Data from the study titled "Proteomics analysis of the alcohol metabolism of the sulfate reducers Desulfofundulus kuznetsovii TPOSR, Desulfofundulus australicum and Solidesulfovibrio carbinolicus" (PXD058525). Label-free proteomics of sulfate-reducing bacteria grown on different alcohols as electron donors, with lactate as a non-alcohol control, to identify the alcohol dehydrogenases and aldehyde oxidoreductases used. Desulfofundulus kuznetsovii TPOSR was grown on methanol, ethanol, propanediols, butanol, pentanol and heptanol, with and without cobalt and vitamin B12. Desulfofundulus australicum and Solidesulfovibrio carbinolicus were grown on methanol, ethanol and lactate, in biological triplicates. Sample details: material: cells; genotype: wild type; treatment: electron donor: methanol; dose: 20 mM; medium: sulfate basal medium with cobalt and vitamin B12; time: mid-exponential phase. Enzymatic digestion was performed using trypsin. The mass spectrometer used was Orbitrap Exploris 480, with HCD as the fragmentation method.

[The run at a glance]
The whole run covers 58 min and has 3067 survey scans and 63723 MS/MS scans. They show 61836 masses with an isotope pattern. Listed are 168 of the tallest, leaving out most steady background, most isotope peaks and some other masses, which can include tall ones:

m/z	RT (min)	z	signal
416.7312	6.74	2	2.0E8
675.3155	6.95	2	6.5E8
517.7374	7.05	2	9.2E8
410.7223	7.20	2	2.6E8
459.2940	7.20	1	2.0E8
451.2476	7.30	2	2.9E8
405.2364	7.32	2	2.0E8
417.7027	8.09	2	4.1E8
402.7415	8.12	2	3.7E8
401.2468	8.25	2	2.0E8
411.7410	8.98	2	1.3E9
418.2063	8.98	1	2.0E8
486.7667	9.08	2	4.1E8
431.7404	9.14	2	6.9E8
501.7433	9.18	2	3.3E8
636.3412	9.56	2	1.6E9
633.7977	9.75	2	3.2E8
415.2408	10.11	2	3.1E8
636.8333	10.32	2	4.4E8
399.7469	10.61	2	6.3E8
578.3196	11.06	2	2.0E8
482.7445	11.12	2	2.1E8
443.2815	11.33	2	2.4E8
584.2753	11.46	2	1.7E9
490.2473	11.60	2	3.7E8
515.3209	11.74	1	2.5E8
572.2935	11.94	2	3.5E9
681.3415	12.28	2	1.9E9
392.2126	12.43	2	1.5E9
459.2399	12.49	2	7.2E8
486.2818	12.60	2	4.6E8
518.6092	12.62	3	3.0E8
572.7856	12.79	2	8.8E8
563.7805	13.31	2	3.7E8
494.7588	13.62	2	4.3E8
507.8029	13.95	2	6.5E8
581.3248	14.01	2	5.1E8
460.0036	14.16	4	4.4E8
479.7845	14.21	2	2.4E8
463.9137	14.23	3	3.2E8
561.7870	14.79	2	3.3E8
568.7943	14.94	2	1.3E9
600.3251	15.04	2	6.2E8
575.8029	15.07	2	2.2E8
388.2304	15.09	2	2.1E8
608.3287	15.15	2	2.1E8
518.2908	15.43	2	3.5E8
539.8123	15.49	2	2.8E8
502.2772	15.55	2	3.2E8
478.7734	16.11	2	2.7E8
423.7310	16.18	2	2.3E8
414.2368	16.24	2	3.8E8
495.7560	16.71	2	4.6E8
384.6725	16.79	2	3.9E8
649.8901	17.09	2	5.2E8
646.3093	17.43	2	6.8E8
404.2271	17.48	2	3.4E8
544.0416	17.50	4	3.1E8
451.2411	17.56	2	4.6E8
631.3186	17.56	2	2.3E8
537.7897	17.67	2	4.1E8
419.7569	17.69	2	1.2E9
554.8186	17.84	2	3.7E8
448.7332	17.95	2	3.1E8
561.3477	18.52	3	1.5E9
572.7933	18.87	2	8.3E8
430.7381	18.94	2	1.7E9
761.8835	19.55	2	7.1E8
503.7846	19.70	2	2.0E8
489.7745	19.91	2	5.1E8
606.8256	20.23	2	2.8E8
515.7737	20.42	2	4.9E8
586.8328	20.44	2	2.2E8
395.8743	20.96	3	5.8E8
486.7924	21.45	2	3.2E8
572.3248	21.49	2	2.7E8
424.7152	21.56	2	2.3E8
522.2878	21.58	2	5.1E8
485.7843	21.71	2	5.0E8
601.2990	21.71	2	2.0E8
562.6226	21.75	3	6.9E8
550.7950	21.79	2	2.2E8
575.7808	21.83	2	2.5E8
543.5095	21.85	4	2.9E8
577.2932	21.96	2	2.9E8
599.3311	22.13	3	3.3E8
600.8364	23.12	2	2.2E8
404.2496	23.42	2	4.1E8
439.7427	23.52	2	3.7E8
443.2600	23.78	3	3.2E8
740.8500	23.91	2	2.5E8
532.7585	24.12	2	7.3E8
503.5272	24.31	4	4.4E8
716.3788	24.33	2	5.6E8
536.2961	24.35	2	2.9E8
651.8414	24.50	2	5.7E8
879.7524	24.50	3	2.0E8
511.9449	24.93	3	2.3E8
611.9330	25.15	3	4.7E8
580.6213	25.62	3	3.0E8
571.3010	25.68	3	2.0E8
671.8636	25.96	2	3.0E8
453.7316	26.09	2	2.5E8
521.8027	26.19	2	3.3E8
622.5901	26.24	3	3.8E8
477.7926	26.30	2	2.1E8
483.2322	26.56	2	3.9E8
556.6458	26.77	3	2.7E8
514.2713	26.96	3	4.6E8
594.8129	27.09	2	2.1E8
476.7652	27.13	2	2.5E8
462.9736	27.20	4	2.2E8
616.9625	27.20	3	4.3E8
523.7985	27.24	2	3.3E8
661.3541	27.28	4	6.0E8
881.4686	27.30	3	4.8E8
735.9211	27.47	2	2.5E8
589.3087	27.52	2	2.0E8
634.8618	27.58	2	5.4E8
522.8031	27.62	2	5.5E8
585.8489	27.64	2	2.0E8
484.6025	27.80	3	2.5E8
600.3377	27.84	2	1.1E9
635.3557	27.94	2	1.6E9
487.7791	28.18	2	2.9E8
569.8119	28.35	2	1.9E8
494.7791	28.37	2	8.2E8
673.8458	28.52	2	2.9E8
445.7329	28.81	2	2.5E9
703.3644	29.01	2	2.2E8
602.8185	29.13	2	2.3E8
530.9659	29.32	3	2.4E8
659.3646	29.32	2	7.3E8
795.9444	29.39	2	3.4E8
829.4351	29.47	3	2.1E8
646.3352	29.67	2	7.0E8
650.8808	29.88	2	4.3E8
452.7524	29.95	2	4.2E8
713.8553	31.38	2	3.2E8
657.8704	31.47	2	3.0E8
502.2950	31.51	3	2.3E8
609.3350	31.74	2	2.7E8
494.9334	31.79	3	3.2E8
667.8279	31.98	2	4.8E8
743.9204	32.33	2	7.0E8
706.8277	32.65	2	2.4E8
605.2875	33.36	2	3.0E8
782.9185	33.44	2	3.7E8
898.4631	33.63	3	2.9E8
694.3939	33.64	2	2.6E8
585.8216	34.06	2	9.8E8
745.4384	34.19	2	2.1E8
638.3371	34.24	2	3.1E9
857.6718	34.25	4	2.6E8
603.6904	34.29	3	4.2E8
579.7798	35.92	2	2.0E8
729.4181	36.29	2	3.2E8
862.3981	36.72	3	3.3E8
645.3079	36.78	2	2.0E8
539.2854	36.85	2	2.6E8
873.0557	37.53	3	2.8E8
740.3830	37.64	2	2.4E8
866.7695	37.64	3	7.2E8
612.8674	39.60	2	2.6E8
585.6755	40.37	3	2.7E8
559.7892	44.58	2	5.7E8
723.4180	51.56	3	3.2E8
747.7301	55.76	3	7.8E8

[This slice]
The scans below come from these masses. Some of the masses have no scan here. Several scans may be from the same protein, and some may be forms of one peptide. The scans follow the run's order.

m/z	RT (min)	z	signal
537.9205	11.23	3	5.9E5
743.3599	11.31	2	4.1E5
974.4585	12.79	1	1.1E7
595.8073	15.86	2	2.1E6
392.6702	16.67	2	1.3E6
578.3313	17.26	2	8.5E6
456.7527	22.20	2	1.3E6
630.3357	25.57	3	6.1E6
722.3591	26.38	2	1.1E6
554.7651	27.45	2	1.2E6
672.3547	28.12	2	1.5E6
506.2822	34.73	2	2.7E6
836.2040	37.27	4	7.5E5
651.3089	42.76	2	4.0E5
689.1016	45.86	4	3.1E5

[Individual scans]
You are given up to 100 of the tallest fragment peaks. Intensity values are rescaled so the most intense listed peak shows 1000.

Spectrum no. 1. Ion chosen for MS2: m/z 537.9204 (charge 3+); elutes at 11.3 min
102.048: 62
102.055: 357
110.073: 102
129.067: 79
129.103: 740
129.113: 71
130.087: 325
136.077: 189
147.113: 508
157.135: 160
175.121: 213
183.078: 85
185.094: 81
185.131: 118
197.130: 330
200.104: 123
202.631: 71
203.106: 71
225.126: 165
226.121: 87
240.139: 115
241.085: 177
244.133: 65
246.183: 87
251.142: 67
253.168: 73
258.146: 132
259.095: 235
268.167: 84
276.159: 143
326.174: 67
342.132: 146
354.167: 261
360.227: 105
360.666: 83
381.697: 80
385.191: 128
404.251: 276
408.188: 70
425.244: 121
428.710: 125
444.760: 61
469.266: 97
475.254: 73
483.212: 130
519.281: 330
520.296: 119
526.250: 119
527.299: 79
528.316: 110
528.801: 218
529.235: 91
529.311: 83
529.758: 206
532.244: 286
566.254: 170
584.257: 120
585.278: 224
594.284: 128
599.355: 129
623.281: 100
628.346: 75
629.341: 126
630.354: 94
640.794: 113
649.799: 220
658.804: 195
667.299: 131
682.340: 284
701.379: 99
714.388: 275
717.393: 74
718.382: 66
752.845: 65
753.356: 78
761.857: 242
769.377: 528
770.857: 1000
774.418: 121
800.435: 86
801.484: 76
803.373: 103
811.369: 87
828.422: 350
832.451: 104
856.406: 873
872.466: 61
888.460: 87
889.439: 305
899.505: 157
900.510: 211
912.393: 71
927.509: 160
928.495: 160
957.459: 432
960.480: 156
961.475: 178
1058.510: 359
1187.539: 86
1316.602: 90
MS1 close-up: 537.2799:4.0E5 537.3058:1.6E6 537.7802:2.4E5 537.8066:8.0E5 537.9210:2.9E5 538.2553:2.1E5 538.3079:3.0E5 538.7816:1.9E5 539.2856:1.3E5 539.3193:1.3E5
Peak identities: -
Best candidate: no confident match

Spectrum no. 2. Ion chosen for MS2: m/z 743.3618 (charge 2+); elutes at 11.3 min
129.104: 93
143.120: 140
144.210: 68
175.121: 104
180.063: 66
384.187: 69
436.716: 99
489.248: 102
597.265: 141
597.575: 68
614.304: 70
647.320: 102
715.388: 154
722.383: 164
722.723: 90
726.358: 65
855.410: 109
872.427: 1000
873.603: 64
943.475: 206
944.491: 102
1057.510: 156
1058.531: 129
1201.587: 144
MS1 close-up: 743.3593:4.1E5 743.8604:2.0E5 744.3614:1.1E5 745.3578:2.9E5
Peak identities: y(1) +R 175.121 | y(4) +ANE 489.248 | y(6) +SA 647.320 | y(8) +PQ 872.427 | y(8)²⁺ 436.716 | y(9) +A 943.475 | y(10) +N 1057.510 | y(12) +GS 1201.587 | b(7) 614.304 | y(8)-NH3 855.410 | b(7)-NH3 597.265 | a(2) 143.120
Best candidate: GLNGSNAPQSAANER
Match probability: 0.90
Protein: Aminoglycoside phosphotransferase family protein (C3Y92_09350, A0A4P6HJX5, Solidesulfovibrio carbinolicus)

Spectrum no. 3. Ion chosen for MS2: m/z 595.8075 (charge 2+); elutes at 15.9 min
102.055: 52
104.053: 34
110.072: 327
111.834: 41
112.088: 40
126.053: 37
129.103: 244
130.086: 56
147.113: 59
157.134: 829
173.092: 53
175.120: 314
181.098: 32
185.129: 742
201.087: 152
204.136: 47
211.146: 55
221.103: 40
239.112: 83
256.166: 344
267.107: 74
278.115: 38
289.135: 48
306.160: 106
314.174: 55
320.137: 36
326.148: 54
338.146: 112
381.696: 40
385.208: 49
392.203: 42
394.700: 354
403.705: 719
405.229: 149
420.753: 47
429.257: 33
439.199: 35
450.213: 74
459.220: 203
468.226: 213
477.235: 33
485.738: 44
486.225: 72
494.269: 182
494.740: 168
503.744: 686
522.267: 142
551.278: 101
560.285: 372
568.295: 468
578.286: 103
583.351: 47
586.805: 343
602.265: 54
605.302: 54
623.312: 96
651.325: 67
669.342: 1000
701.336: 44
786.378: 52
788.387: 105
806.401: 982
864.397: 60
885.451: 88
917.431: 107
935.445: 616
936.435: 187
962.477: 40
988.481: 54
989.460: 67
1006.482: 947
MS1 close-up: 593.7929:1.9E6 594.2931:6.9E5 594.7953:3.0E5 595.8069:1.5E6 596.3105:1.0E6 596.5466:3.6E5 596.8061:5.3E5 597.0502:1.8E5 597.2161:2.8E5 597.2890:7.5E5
Peak identities: y(1) +R 175.120 | y(2) +M 306.160 | y(3) +V 405.229 | y(4) +Y 568.295 | y(5) +T 669.342 | y(6) +H 806.401 | y(6)²⁺ 403.705 | y(7) +E 935.445 | y(7)²⁺ 468.226 | y(8) +A 1006.482 | y(8)²⁺ 503.744 | y(9)²⁺ +L 560.285 | b(2) +AL 185.129 | b(3) +A 256.166 | b(4) +E 385.208 | b(5) +H 522.267 | b(6) +T 623.312 | b(7) +Y 786.378 | b(8) +V 885.451 | y(2)-NH3 289.135 | y(5)-H2O 651.325 | y(6)-H2O 788.387 | y(6)-H2O²⁺ 394.700 | y(7)-H2O 917.431 | y(7)-H2O²⁺ 459.220 | y(8)-H2O 988.481 | y(8)-NH3 989.460 | y(8)-H2O²⁺ 494.740 | y(9)-H2O²⁺ 551.278 | b(6)-H2O 605.302 | a(2) 157.134 | p-H2O²⁺ 586.805 | int(AE-CO) 173.092 | int(AE) 201.087 | int(HT-H2O) 221.103 | int(HT) 239.112 | int(EH) 267.107 | int(LAE) 314.174 | int(AEH-H2O) 320.137 | int(AEH) 338.146 | imm(E) 102.055 | imm(M) 104.053 | imm(H) 110.072 | imm(R-NH3) 112.088
Best candidate: ALAEHTYVMR
Match probability: 0.99
Protein: Spore protein YkvP/CgeB glycosyl transferase-like domain-containing protein (C3Y92_13345, A0A4P6HLS8, Solidesulfovibrio carbinolicus)

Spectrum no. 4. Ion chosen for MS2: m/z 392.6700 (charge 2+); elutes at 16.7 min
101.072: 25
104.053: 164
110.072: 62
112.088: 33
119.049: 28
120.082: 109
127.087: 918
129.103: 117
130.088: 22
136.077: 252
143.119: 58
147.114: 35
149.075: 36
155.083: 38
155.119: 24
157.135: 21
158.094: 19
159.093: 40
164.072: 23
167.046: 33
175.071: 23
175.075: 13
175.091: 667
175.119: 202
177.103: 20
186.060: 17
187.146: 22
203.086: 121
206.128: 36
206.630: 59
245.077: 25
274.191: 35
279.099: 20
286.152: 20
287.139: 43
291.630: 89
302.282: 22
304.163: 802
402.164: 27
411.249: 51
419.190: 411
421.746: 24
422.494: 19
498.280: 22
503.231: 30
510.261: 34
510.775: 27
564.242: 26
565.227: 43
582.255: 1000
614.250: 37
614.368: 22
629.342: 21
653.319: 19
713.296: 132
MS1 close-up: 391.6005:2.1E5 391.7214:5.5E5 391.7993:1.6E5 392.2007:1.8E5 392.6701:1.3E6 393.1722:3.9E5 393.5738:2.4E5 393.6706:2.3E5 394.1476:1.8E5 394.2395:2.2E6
Peak identities: -
Best candidate: unassigned

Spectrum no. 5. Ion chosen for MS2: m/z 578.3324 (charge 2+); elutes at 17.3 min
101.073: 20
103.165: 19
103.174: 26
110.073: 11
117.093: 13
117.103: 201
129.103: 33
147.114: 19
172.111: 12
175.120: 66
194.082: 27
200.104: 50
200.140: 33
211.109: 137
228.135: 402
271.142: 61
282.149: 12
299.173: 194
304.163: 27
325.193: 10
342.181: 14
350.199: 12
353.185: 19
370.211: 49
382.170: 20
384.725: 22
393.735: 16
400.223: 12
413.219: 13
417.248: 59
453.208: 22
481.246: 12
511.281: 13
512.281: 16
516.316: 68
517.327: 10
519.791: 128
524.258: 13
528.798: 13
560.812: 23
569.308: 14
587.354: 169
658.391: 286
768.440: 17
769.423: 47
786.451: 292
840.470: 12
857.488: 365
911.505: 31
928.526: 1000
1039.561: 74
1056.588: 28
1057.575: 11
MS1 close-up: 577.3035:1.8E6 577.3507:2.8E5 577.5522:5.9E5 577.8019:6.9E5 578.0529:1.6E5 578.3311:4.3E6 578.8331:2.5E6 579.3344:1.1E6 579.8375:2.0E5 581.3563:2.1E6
Peak identities: y(1) +R 175.120 | y(2) +E 304.163 | y(3) +L 417.248 | y(4) +V 516.316 | y(5) +A 587.354 | y(6) +A 658.391 | y(7) +Q 786.451 | y(8) +A 857.488 | y(9) +A 928.526 | y(10) +Q 1056.588 | y(10)²⁺ 528.798 | b(2) +VQ 228.135 | b(3) +A 299.173 | b(4) +A 370.211 | b(6) +QA 569.308 | y(3)-NH3 400.223 | y(7)-H2O 768.440 | y(7)-NH3 769.423 | y(7)-H2O²⁺ 384.725 | y(8)-NH3 840.470 | y(9)-NH3 911.505 | y(10)-NH3 1039.561 | y(10)-H2O²⁺ 519.791 | b(2)-NH3 211.109 | b(3)-NH3 282.149 | b(4)-NH3 353.185 | b(5)-NH3 481.246 | a(2) 200.140 | int(QA) 200.104 | int(QAA) 271.142 | int(AAQA) 342.181
Best candidate: VQAAQAAVLER
Match probability: 0.99
Protein: Peptidase M24 family protein (C3Y92_04415, A0A4P6HI95, Solidesulfovibrio carbinolicus)

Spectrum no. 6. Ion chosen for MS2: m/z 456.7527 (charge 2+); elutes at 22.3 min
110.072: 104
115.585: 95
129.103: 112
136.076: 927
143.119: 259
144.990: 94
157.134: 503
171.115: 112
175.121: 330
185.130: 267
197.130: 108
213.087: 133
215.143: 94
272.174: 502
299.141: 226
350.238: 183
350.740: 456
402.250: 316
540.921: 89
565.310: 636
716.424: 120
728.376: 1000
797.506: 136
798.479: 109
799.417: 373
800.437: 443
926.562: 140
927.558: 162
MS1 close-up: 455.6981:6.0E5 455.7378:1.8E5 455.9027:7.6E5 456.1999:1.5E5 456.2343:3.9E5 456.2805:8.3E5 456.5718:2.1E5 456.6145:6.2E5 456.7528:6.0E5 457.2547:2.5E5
Peak identities: y(1) +R 175.121 | y(3) +LN 402.250 | y(4) +Y 565.310 | y(5) +Y 728.376 | y(6) +A 799.417 | b(2) +LA 185.130 | a(2) 157.134 | imm(Y) 136.076
Best candidate: LAYYLNR
Match probability: 0.99
Protein: Spore protein YkvP/CgeB glycosyl transferase-like domain-containing protein (C3Y92_13345, A0A4P6HLS8, Solidesulfovibrio carbinolicus)

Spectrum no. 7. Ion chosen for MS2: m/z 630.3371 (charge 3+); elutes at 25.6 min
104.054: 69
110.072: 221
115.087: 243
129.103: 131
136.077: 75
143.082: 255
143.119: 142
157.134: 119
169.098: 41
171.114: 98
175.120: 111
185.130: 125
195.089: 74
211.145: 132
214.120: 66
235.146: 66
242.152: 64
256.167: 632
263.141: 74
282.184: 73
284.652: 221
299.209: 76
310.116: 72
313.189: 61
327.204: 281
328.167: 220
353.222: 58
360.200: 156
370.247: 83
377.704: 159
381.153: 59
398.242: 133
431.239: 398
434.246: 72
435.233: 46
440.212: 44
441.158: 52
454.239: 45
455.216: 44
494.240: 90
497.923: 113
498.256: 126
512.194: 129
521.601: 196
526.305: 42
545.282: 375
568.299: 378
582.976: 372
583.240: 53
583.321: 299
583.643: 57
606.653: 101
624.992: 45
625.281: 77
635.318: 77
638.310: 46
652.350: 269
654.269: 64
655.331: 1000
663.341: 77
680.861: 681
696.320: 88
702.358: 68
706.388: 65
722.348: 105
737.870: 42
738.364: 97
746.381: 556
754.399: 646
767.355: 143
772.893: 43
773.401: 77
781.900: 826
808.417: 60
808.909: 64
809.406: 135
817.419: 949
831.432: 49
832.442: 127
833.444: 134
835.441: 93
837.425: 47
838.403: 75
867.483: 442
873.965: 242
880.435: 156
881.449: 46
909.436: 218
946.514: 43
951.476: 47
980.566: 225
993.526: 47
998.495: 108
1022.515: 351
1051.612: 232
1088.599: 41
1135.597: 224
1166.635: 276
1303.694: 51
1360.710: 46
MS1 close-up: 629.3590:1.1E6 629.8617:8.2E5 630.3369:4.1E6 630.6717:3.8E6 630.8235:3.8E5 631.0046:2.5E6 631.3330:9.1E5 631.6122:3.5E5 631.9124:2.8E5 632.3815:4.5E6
Peak identities: y(1) +R 175.120 | y(3) +AN 360.200 | y(4) +A 431.239 | y(5) +H 568.299 | y(5)²⁺ 284.652 | y(6) +S 655.331 | y(6)²⁺ 328.167 | y(7) +V 754.399 | y(7)²⁺ 377.704 | y(8) +L 867.483 | y(8)²⁺ 434.246 | y(9) +L 980.566 | y(10) +A 1051.612 | y(10)²⁺ 526.305 | y(11) +D 1166.635 | y(12) +H 1303.694 | y(12)²⁺ 652.350 | y(13) +G 1360.710 | y(13)²⁺ 680.861 | y(14)²⁺ +M 746.381 | y(15)²⁺ +A 781.900 | y(16)²⁺ +A 817.419 | y(16)³⁺ 545.282 | y(17)²⁺ +L 873.965 | y(17)³⁺ 582.976 | y(18)³⁺ +A 606.653 | b(2) +AA 143.082 | b(3) +L 256.167 | b(4) +A 327.204 | b(5) +A 398.242 | b(10) 909.436 | b(10)²⁺ 455.216 | b(11) +L 1022.515 | b(12) +L 1135.597 | y(6)-NH3 638.310 | y(14)-NH3²⁺ 737.870 | y(15)-H2O²⁺ 772.893 | y(16)-H2O²⁺ 808.417 | y(16)-NH3²⁺ 808.909 | a(2) 115.087 | a(4) 299.209 | a(5) 370.247 | int(AL-CO) 157.134 | int(AL) 185.130 | int(GH) 195.089 | int(GHD) 310.116 | int(GHDA) 381.153 | int(MGHD) 441.158 | imm(M) 104.054 | imm(H) 110.072 | y(15)-H2O²⁺ iso1 773.401
Best candidate: AALAAMGHDALLVSHAANR
Match probability: 0.99
Protein: Peptidase M24 family protein (C3Y92_04415, A0A4P6HI95, Solidesulfovibrio carbinolicus)

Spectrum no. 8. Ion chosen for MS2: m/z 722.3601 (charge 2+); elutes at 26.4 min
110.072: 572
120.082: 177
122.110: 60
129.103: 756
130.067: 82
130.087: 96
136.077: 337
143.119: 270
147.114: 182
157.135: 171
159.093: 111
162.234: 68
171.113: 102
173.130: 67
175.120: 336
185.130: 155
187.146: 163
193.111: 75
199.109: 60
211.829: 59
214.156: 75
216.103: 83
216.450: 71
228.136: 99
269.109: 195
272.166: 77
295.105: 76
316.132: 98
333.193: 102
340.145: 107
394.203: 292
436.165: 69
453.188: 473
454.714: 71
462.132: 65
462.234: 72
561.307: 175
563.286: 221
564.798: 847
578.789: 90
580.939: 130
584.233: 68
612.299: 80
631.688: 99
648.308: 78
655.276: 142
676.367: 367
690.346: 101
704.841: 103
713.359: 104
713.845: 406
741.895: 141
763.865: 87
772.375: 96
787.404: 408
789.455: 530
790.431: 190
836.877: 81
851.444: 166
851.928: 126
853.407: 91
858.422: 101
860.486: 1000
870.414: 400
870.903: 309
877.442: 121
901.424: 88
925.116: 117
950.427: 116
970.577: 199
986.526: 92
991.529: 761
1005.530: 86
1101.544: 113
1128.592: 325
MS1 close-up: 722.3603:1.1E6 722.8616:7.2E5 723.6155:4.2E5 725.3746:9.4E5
Peak identities: y(1) +R 175.120 | y(3) +TG 333.193 | y(4) +E 462.234 | y(5) +T 563.286 | y(6) +I 676.367 | y(7) +L 789.455 | y(8) +A 860.486 | y(9) +M 991.529 | y(10) +H 1128.592 | y(10)²⁺ 564.798 | b(2) +WE 316.132 | b(3) +H 453.188 | b(4) +M 584.233 | b(5) +A 655.276 | p-H2O²⁺ 713.359 | p-NH3²⁺ 713.845 | int(AL-CO) 157.135 | int(AL) 185.130 | int(HM) 269.109 | int(HMA) 340.145 | imm(H) 110.072 | imm(W) 159.093
Best candidate: WEHMALITETGR
Match probability: 0.99
Protein: Peptidase M24 family protein (C3Y92_04415, A0A4P6HI95, Solidesulfovibrio carbinolicus)

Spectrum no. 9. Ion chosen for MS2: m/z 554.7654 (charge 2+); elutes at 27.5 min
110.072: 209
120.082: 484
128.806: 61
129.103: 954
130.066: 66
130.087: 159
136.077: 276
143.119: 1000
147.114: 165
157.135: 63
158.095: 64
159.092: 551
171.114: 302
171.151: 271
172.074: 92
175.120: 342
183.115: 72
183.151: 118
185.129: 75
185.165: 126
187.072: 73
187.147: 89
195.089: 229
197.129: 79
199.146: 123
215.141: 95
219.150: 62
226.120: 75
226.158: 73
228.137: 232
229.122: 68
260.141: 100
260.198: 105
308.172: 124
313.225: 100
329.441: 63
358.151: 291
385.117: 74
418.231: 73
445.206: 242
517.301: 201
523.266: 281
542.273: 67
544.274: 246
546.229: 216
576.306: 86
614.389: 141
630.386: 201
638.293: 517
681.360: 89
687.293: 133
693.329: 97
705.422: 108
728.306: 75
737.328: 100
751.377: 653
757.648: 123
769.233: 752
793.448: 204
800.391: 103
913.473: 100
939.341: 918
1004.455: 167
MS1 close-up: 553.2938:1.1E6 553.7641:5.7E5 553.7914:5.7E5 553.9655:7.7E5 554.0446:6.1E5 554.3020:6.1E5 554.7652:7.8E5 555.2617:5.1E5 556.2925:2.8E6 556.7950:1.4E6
Peak identities: y(1) +R 175.120 | y(4) +ANY 523.266 | y(5) +D 638.293 | y(6) +L 751.377 | b(2) +NG 172.074 | b(3) +W 358.151 | y(1)-NH3 158.095 | imm(Y) 136.077 | imm(W) 159.092
Best candidate: NGWLDANYR
Match probability: 0.85
Protein: Aminoglycoside phosphotransferase family protein (C3Y92_09350, A0A4P6HJX5, Solidesulfovibrio carbinolicus)

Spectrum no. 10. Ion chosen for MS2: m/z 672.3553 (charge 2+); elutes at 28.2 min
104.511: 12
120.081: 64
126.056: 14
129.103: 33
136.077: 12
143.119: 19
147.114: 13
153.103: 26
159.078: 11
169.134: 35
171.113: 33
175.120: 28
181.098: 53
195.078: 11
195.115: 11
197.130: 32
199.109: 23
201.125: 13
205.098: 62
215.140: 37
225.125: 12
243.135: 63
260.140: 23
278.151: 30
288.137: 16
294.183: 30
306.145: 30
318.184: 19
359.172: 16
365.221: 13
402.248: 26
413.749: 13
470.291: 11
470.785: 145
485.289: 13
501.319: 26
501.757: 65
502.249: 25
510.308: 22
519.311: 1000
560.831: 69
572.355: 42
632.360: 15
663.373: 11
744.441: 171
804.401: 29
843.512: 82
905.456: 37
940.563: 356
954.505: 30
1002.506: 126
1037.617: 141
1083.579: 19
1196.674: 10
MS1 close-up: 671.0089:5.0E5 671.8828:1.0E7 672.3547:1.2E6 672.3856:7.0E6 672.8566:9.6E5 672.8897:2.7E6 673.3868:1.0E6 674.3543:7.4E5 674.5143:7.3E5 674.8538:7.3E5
Peak identities: y(1) +R 175.120 | y(4) +VNP 485.289 | y(5) +F 632.360 | y(7) +GD 804.401 | y(8) +T 905.456 | y(9) +P 1002.506 | y(9)²⁺ 501.757 | b(2) +EL 243.135 | y(10)-H2O 1083.579 | b(2)-H2O 225.125 | a(2) 215.140 | imm(F) 120.081
Best candidate: ELVPTGDFVNPR
Match probability: 0.99
Protein: Spore protein YkvP/CgeB glycosyl transferase-like domain-containing protein (C3Y92_13345, A0A4P6HLS8, Solidesulfovibrio carbinolicus)

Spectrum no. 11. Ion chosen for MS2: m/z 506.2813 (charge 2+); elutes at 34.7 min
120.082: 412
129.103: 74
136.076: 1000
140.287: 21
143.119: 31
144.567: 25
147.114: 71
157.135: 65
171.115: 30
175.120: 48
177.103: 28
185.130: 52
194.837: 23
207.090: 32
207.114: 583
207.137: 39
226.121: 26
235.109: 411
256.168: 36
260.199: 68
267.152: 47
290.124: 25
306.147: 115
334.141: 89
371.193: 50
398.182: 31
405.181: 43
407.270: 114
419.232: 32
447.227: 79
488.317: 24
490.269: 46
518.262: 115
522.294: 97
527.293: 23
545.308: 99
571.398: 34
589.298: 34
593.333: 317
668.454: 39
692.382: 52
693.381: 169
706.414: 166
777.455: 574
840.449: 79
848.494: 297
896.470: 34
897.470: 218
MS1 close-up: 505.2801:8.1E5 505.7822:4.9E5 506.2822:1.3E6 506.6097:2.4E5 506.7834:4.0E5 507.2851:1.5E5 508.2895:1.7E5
Peak identities: y(1) +K 147.114 | y(2) +L 260.199 | y(3) +F 407.270 | y(4) +D 522.294 | y(5) +A 593.333 | y(6) +I 706.414 | y(7) +A 777.455 | y(8) +A 848.494 | b(2) +YA 235.109 | b(3) +A 306.147 | b(4) +I 419.232 | b(5) +A 490.269 | y(1)-H2O 129.103 | a(2) 207.114 | int(AI-CO) 157.135 | int(AI) 185.130 | int(AAI) 256.168 | int(ADF) 334.141 | int(AIAD) 371.193 | int(IADF) 447.227 | imm(F) 120.082 | imm(Y) 136.076
Best candidate: YAAIADFLK
Match probability: 0.99
Protein: Peptidase M24 family protein (C3Y92_04415, A0A4P6HI95, Solidesulfovibrio carbinolicus)

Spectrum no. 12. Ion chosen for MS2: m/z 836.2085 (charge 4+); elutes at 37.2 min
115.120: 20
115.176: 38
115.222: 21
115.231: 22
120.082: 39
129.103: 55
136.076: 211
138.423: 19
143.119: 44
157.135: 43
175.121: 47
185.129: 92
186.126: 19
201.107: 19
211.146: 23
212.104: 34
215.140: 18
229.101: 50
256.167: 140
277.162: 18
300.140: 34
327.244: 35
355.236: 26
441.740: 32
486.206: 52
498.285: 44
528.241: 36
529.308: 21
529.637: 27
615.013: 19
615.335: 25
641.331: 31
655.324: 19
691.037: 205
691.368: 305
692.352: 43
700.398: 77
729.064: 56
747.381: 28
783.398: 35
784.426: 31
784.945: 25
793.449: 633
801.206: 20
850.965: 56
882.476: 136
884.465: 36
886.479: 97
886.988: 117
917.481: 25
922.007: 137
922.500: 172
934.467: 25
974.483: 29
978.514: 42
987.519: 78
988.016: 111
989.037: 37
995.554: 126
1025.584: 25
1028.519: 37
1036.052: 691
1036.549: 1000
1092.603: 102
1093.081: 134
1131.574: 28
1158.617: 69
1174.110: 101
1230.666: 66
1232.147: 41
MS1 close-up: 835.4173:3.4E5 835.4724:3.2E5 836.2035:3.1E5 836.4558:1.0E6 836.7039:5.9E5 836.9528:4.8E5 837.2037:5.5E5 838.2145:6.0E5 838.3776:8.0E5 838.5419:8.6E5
Peak identities: y(1) +R 175.121 | y(6) 700.398 | y(9) +PLD 1025.584 | y(14)²⁺ 793.449 | y(14)³⁺ 529.308 | y(15)²⁺ +D 850.965 | y(16)²⁺ +A 886.479 | y(17)²⁺ +A 922.007 | y(17)³⁺ 615.013 | y(18)²⁺ +M 987.519 | y(19)²⁺ +P 1036.052 | y(19)³⁺ 691.037 | y(20)²⁺ +L 1092.603 | y(21)²⁺ +Y 1174.110 | y(22)²⁺ +L 1230.666 | b(2) +LA 185.129 | b(3) +A 256.167 | b(4) +V 355.236 | b(8) 783.398 | b(9) +V 882.476 | b(10) +L 995.554 | b(11) +Y 1158.617 | y(14)-H2O²⁺ 784.426 | y(14)-NH3²⁺ 784.945 | b(10)-NH3 978.514 | a(2) 157.135 | a(4) 327.244 | int(PM-CO) 201.107 | int(LP) 211.146 | int(PM) 229.101 | int(PMA) 300.140 | int(PMAAD) 486.206 | imm(Y) 136.076 | y(19)³⁺ iso1 691.368 | y(16)²⁺ iso1 886.988 | y(18)²⁺ iso1 988.016 | y(19)²⁺ iso1 1036.549
Best candidate: LAAVGQENVLYLPMAADPAVHRPLDLSPVER
Match probability: 0.90
Protein: Spore protein YkvP/CgeB glycosyl transferase-like domain-containing protein (C3Y92_13345, A0A4P6HLS8, Solidesulfovibrio carbinolicus)

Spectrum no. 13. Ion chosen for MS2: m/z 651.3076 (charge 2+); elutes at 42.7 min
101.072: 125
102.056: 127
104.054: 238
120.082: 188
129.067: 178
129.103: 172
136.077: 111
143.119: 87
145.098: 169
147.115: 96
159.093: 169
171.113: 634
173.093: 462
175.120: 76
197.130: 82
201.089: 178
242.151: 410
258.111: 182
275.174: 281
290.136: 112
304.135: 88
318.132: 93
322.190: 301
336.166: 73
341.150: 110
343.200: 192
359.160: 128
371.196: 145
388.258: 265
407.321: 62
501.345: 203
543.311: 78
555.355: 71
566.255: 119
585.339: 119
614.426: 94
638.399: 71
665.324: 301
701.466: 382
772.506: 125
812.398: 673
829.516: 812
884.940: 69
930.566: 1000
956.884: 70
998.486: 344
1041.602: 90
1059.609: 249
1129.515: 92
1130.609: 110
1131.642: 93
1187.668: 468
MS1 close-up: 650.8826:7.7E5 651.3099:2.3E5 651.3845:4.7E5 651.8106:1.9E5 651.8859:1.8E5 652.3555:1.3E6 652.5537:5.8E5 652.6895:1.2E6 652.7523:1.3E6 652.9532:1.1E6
Peak identities: y(1) +R 175.120 | y(2) +F 322.190 | y(4) +ED 566.255 | y(5) +V 665.324 | y(6) +F 812.398 | y(7) +W 998.486 | y(8) +M 1129.515 | b(2) +TA 173.093 | b(3) +M 304.135 | a(2) 145.098 | imm(E) 102.056 | imm(M) 104.054 | imm(F) 120.082 | imm(W) 159.093
Best candidate: TAMWFVEDFR
Match probability: 0.99
Protein: Spore protein YkvP/CgeB glycosyl transferase-like domain-containing protein (C3Y92_13345, A0A4P6HLS8, Solidesulfovibrio carbinolicus)
Likely co-fragmented peptide: IGAETGASILLGAK [z=2] - y(1) 147.115 | b(2) 171.113 | b(3) 242.151 | y(3) 275.174 | b(4) 371.196 | y(4) 388.258 | y(5) 501.345 | y(6) 614.426 | y(9) 829.516 | y(10) 930.566 | y(11) 1059.609 | y(13) 1187.668

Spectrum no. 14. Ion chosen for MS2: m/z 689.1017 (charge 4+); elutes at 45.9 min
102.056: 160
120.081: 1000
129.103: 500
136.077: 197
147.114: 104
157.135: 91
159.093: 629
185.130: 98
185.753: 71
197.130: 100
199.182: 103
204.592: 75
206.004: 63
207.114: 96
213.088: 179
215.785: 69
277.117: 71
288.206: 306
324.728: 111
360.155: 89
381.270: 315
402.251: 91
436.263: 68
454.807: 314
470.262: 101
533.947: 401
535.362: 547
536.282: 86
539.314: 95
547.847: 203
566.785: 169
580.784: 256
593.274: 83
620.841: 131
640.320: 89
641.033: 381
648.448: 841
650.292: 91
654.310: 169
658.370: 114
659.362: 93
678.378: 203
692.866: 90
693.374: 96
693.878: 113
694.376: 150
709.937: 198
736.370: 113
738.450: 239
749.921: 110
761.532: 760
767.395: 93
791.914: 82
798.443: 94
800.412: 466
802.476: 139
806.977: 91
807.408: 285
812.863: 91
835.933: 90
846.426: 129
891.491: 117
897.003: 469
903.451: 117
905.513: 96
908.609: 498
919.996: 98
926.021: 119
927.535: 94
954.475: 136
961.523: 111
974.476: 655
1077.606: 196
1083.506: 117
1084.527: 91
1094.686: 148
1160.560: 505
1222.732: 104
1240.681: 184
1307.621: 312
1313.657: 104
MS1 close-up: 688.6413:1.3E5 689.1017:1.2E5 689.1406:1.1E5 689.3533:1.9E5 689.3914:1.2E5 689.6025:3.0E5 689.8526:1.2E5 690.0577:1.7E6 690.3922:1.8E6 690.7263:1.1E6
Peak identities: y(2) +LR 288.206 | y(7) 802.476 | y(10) +GAF 1077.606 | y(10)²⁺ 539.314 | y(11) +Y 1240.681 | y(11)²⁺ 620.841 | y(12)²⁺ +F 694.376 | y(14)²⁺ +PD 800.412 | y(14)³⁺ 533.947 | y(15)²⁺ +A 835.933 | b(5) 536.282 | b(7) +AE 736.370 | b(8) +A 807.408 | b(9) +F 954.475 | b(10) +E 1083.506 | y(14)-NH3²⁺ 791.914 | a(1) 102.056 | int(PDF) 360.155 | imm(F) 120.081 | imm(Y) 136.077
Best candidate: ELGHVAEAFEAPDFYGAFSALKDLR
Match probability: 0.90
Protein: Spore protein YkvP/CgeB glycosyl transferase-like domain-containing protein (C3Y92_13345, A0A4P6HLS8, Solidesulfovibrio carbinolicus)

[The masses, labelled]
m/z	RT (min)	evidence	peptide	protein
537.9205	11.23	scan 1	not assigned	-
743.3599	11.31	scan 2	GLNGSNAPQSAANER	Aminoglycoside phosphotransferase family protein (A0A4P6HJX5)
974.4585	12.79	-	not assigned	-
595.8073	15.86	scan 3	ALAEHTYVMR	Spore protein YkvP/CgeB glycosyl transferase-like domain-containing protein (A0A4P6HLS8)
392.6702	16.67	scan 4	not assigned	-
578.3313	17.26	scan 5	VQAAQAAVLER	Peptidase M24 family protein (A0A4P6HI95)
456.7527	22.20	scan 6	LAYYLNR	Spore protein YkvP/CgeB glycosyl transferase-like domain-containing protein (A0A4P6HLS8)
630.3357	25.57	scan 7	AALAAMGHDALLVSHAANR	Peptidase M24 family protein (A0A4P6HI95)
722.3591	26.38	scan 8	WEHMALITETGR	Peptidase M24 family protein (A0A4P6HI95)
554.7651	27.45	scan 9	NGWLDANYR	Aminoglycoside phosphotransferase family protein (A0A4P6HJX5)
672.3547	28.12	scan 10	ELVPTGDFVNPR	Spore protein YkvP/CgeB glycosyl transferase-like domain-containing protein (A0A4P6HLS8)
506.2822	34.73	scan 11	YAAIADFLK	Peptidase M24 family protein (A0A4P6HI95)
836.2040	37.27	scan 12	LAAVGQENVLYLPMAADPAVHRPLDLSPVER	Spore protein YkvP/CgeB glycosyl transferase-like domain-containing protein (A0A4P6HLS8)
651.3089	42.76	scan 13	TAMWFVEDFR	Spore protein YkvP/CgeB glycosyl transferase-like domain-containing protein (A0A4P6HLS8)
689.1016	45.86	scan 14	ELGHVAEAFEAPDFYGAFSALKDLR	Spore protein YkvP/CgeB glycosyl transferase-like domain-containing protein (A0A4P6HLS8)

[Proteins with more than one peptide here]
- Scans 2 and 9: 2 peptides of Aminoglycoside phosphotransferase family protein (C3Y92_09350, A0A4P6HJX5, Solidesulfovibrio carbinolicus). These scans cover residues 68-82 and 313-321 of its 337 residues.
- Scans 3, 6, 10, 12, 13 and 14: 6 peptides of Spore protein YkvP/CgeB glycosyl transferase-like domain-containing protein (C3Y92_13345, A0A4P6HLS8, Solidesulfovibrio carbinolicus). These scans cover residues 32-56, 112-121, 148-178, 257-268, 309-315 and 330-339 of its 424 residues.
- Scans 5, 7, 8 and 11: 4 peptides of Peptidase M24 family protein (C3Y92_04415, A0A4P6HI95, Solidesulfovibrio carbinolicus). These scans cover residues 21-39, 96-104, 263-273 and 348-359 of its 362 residues.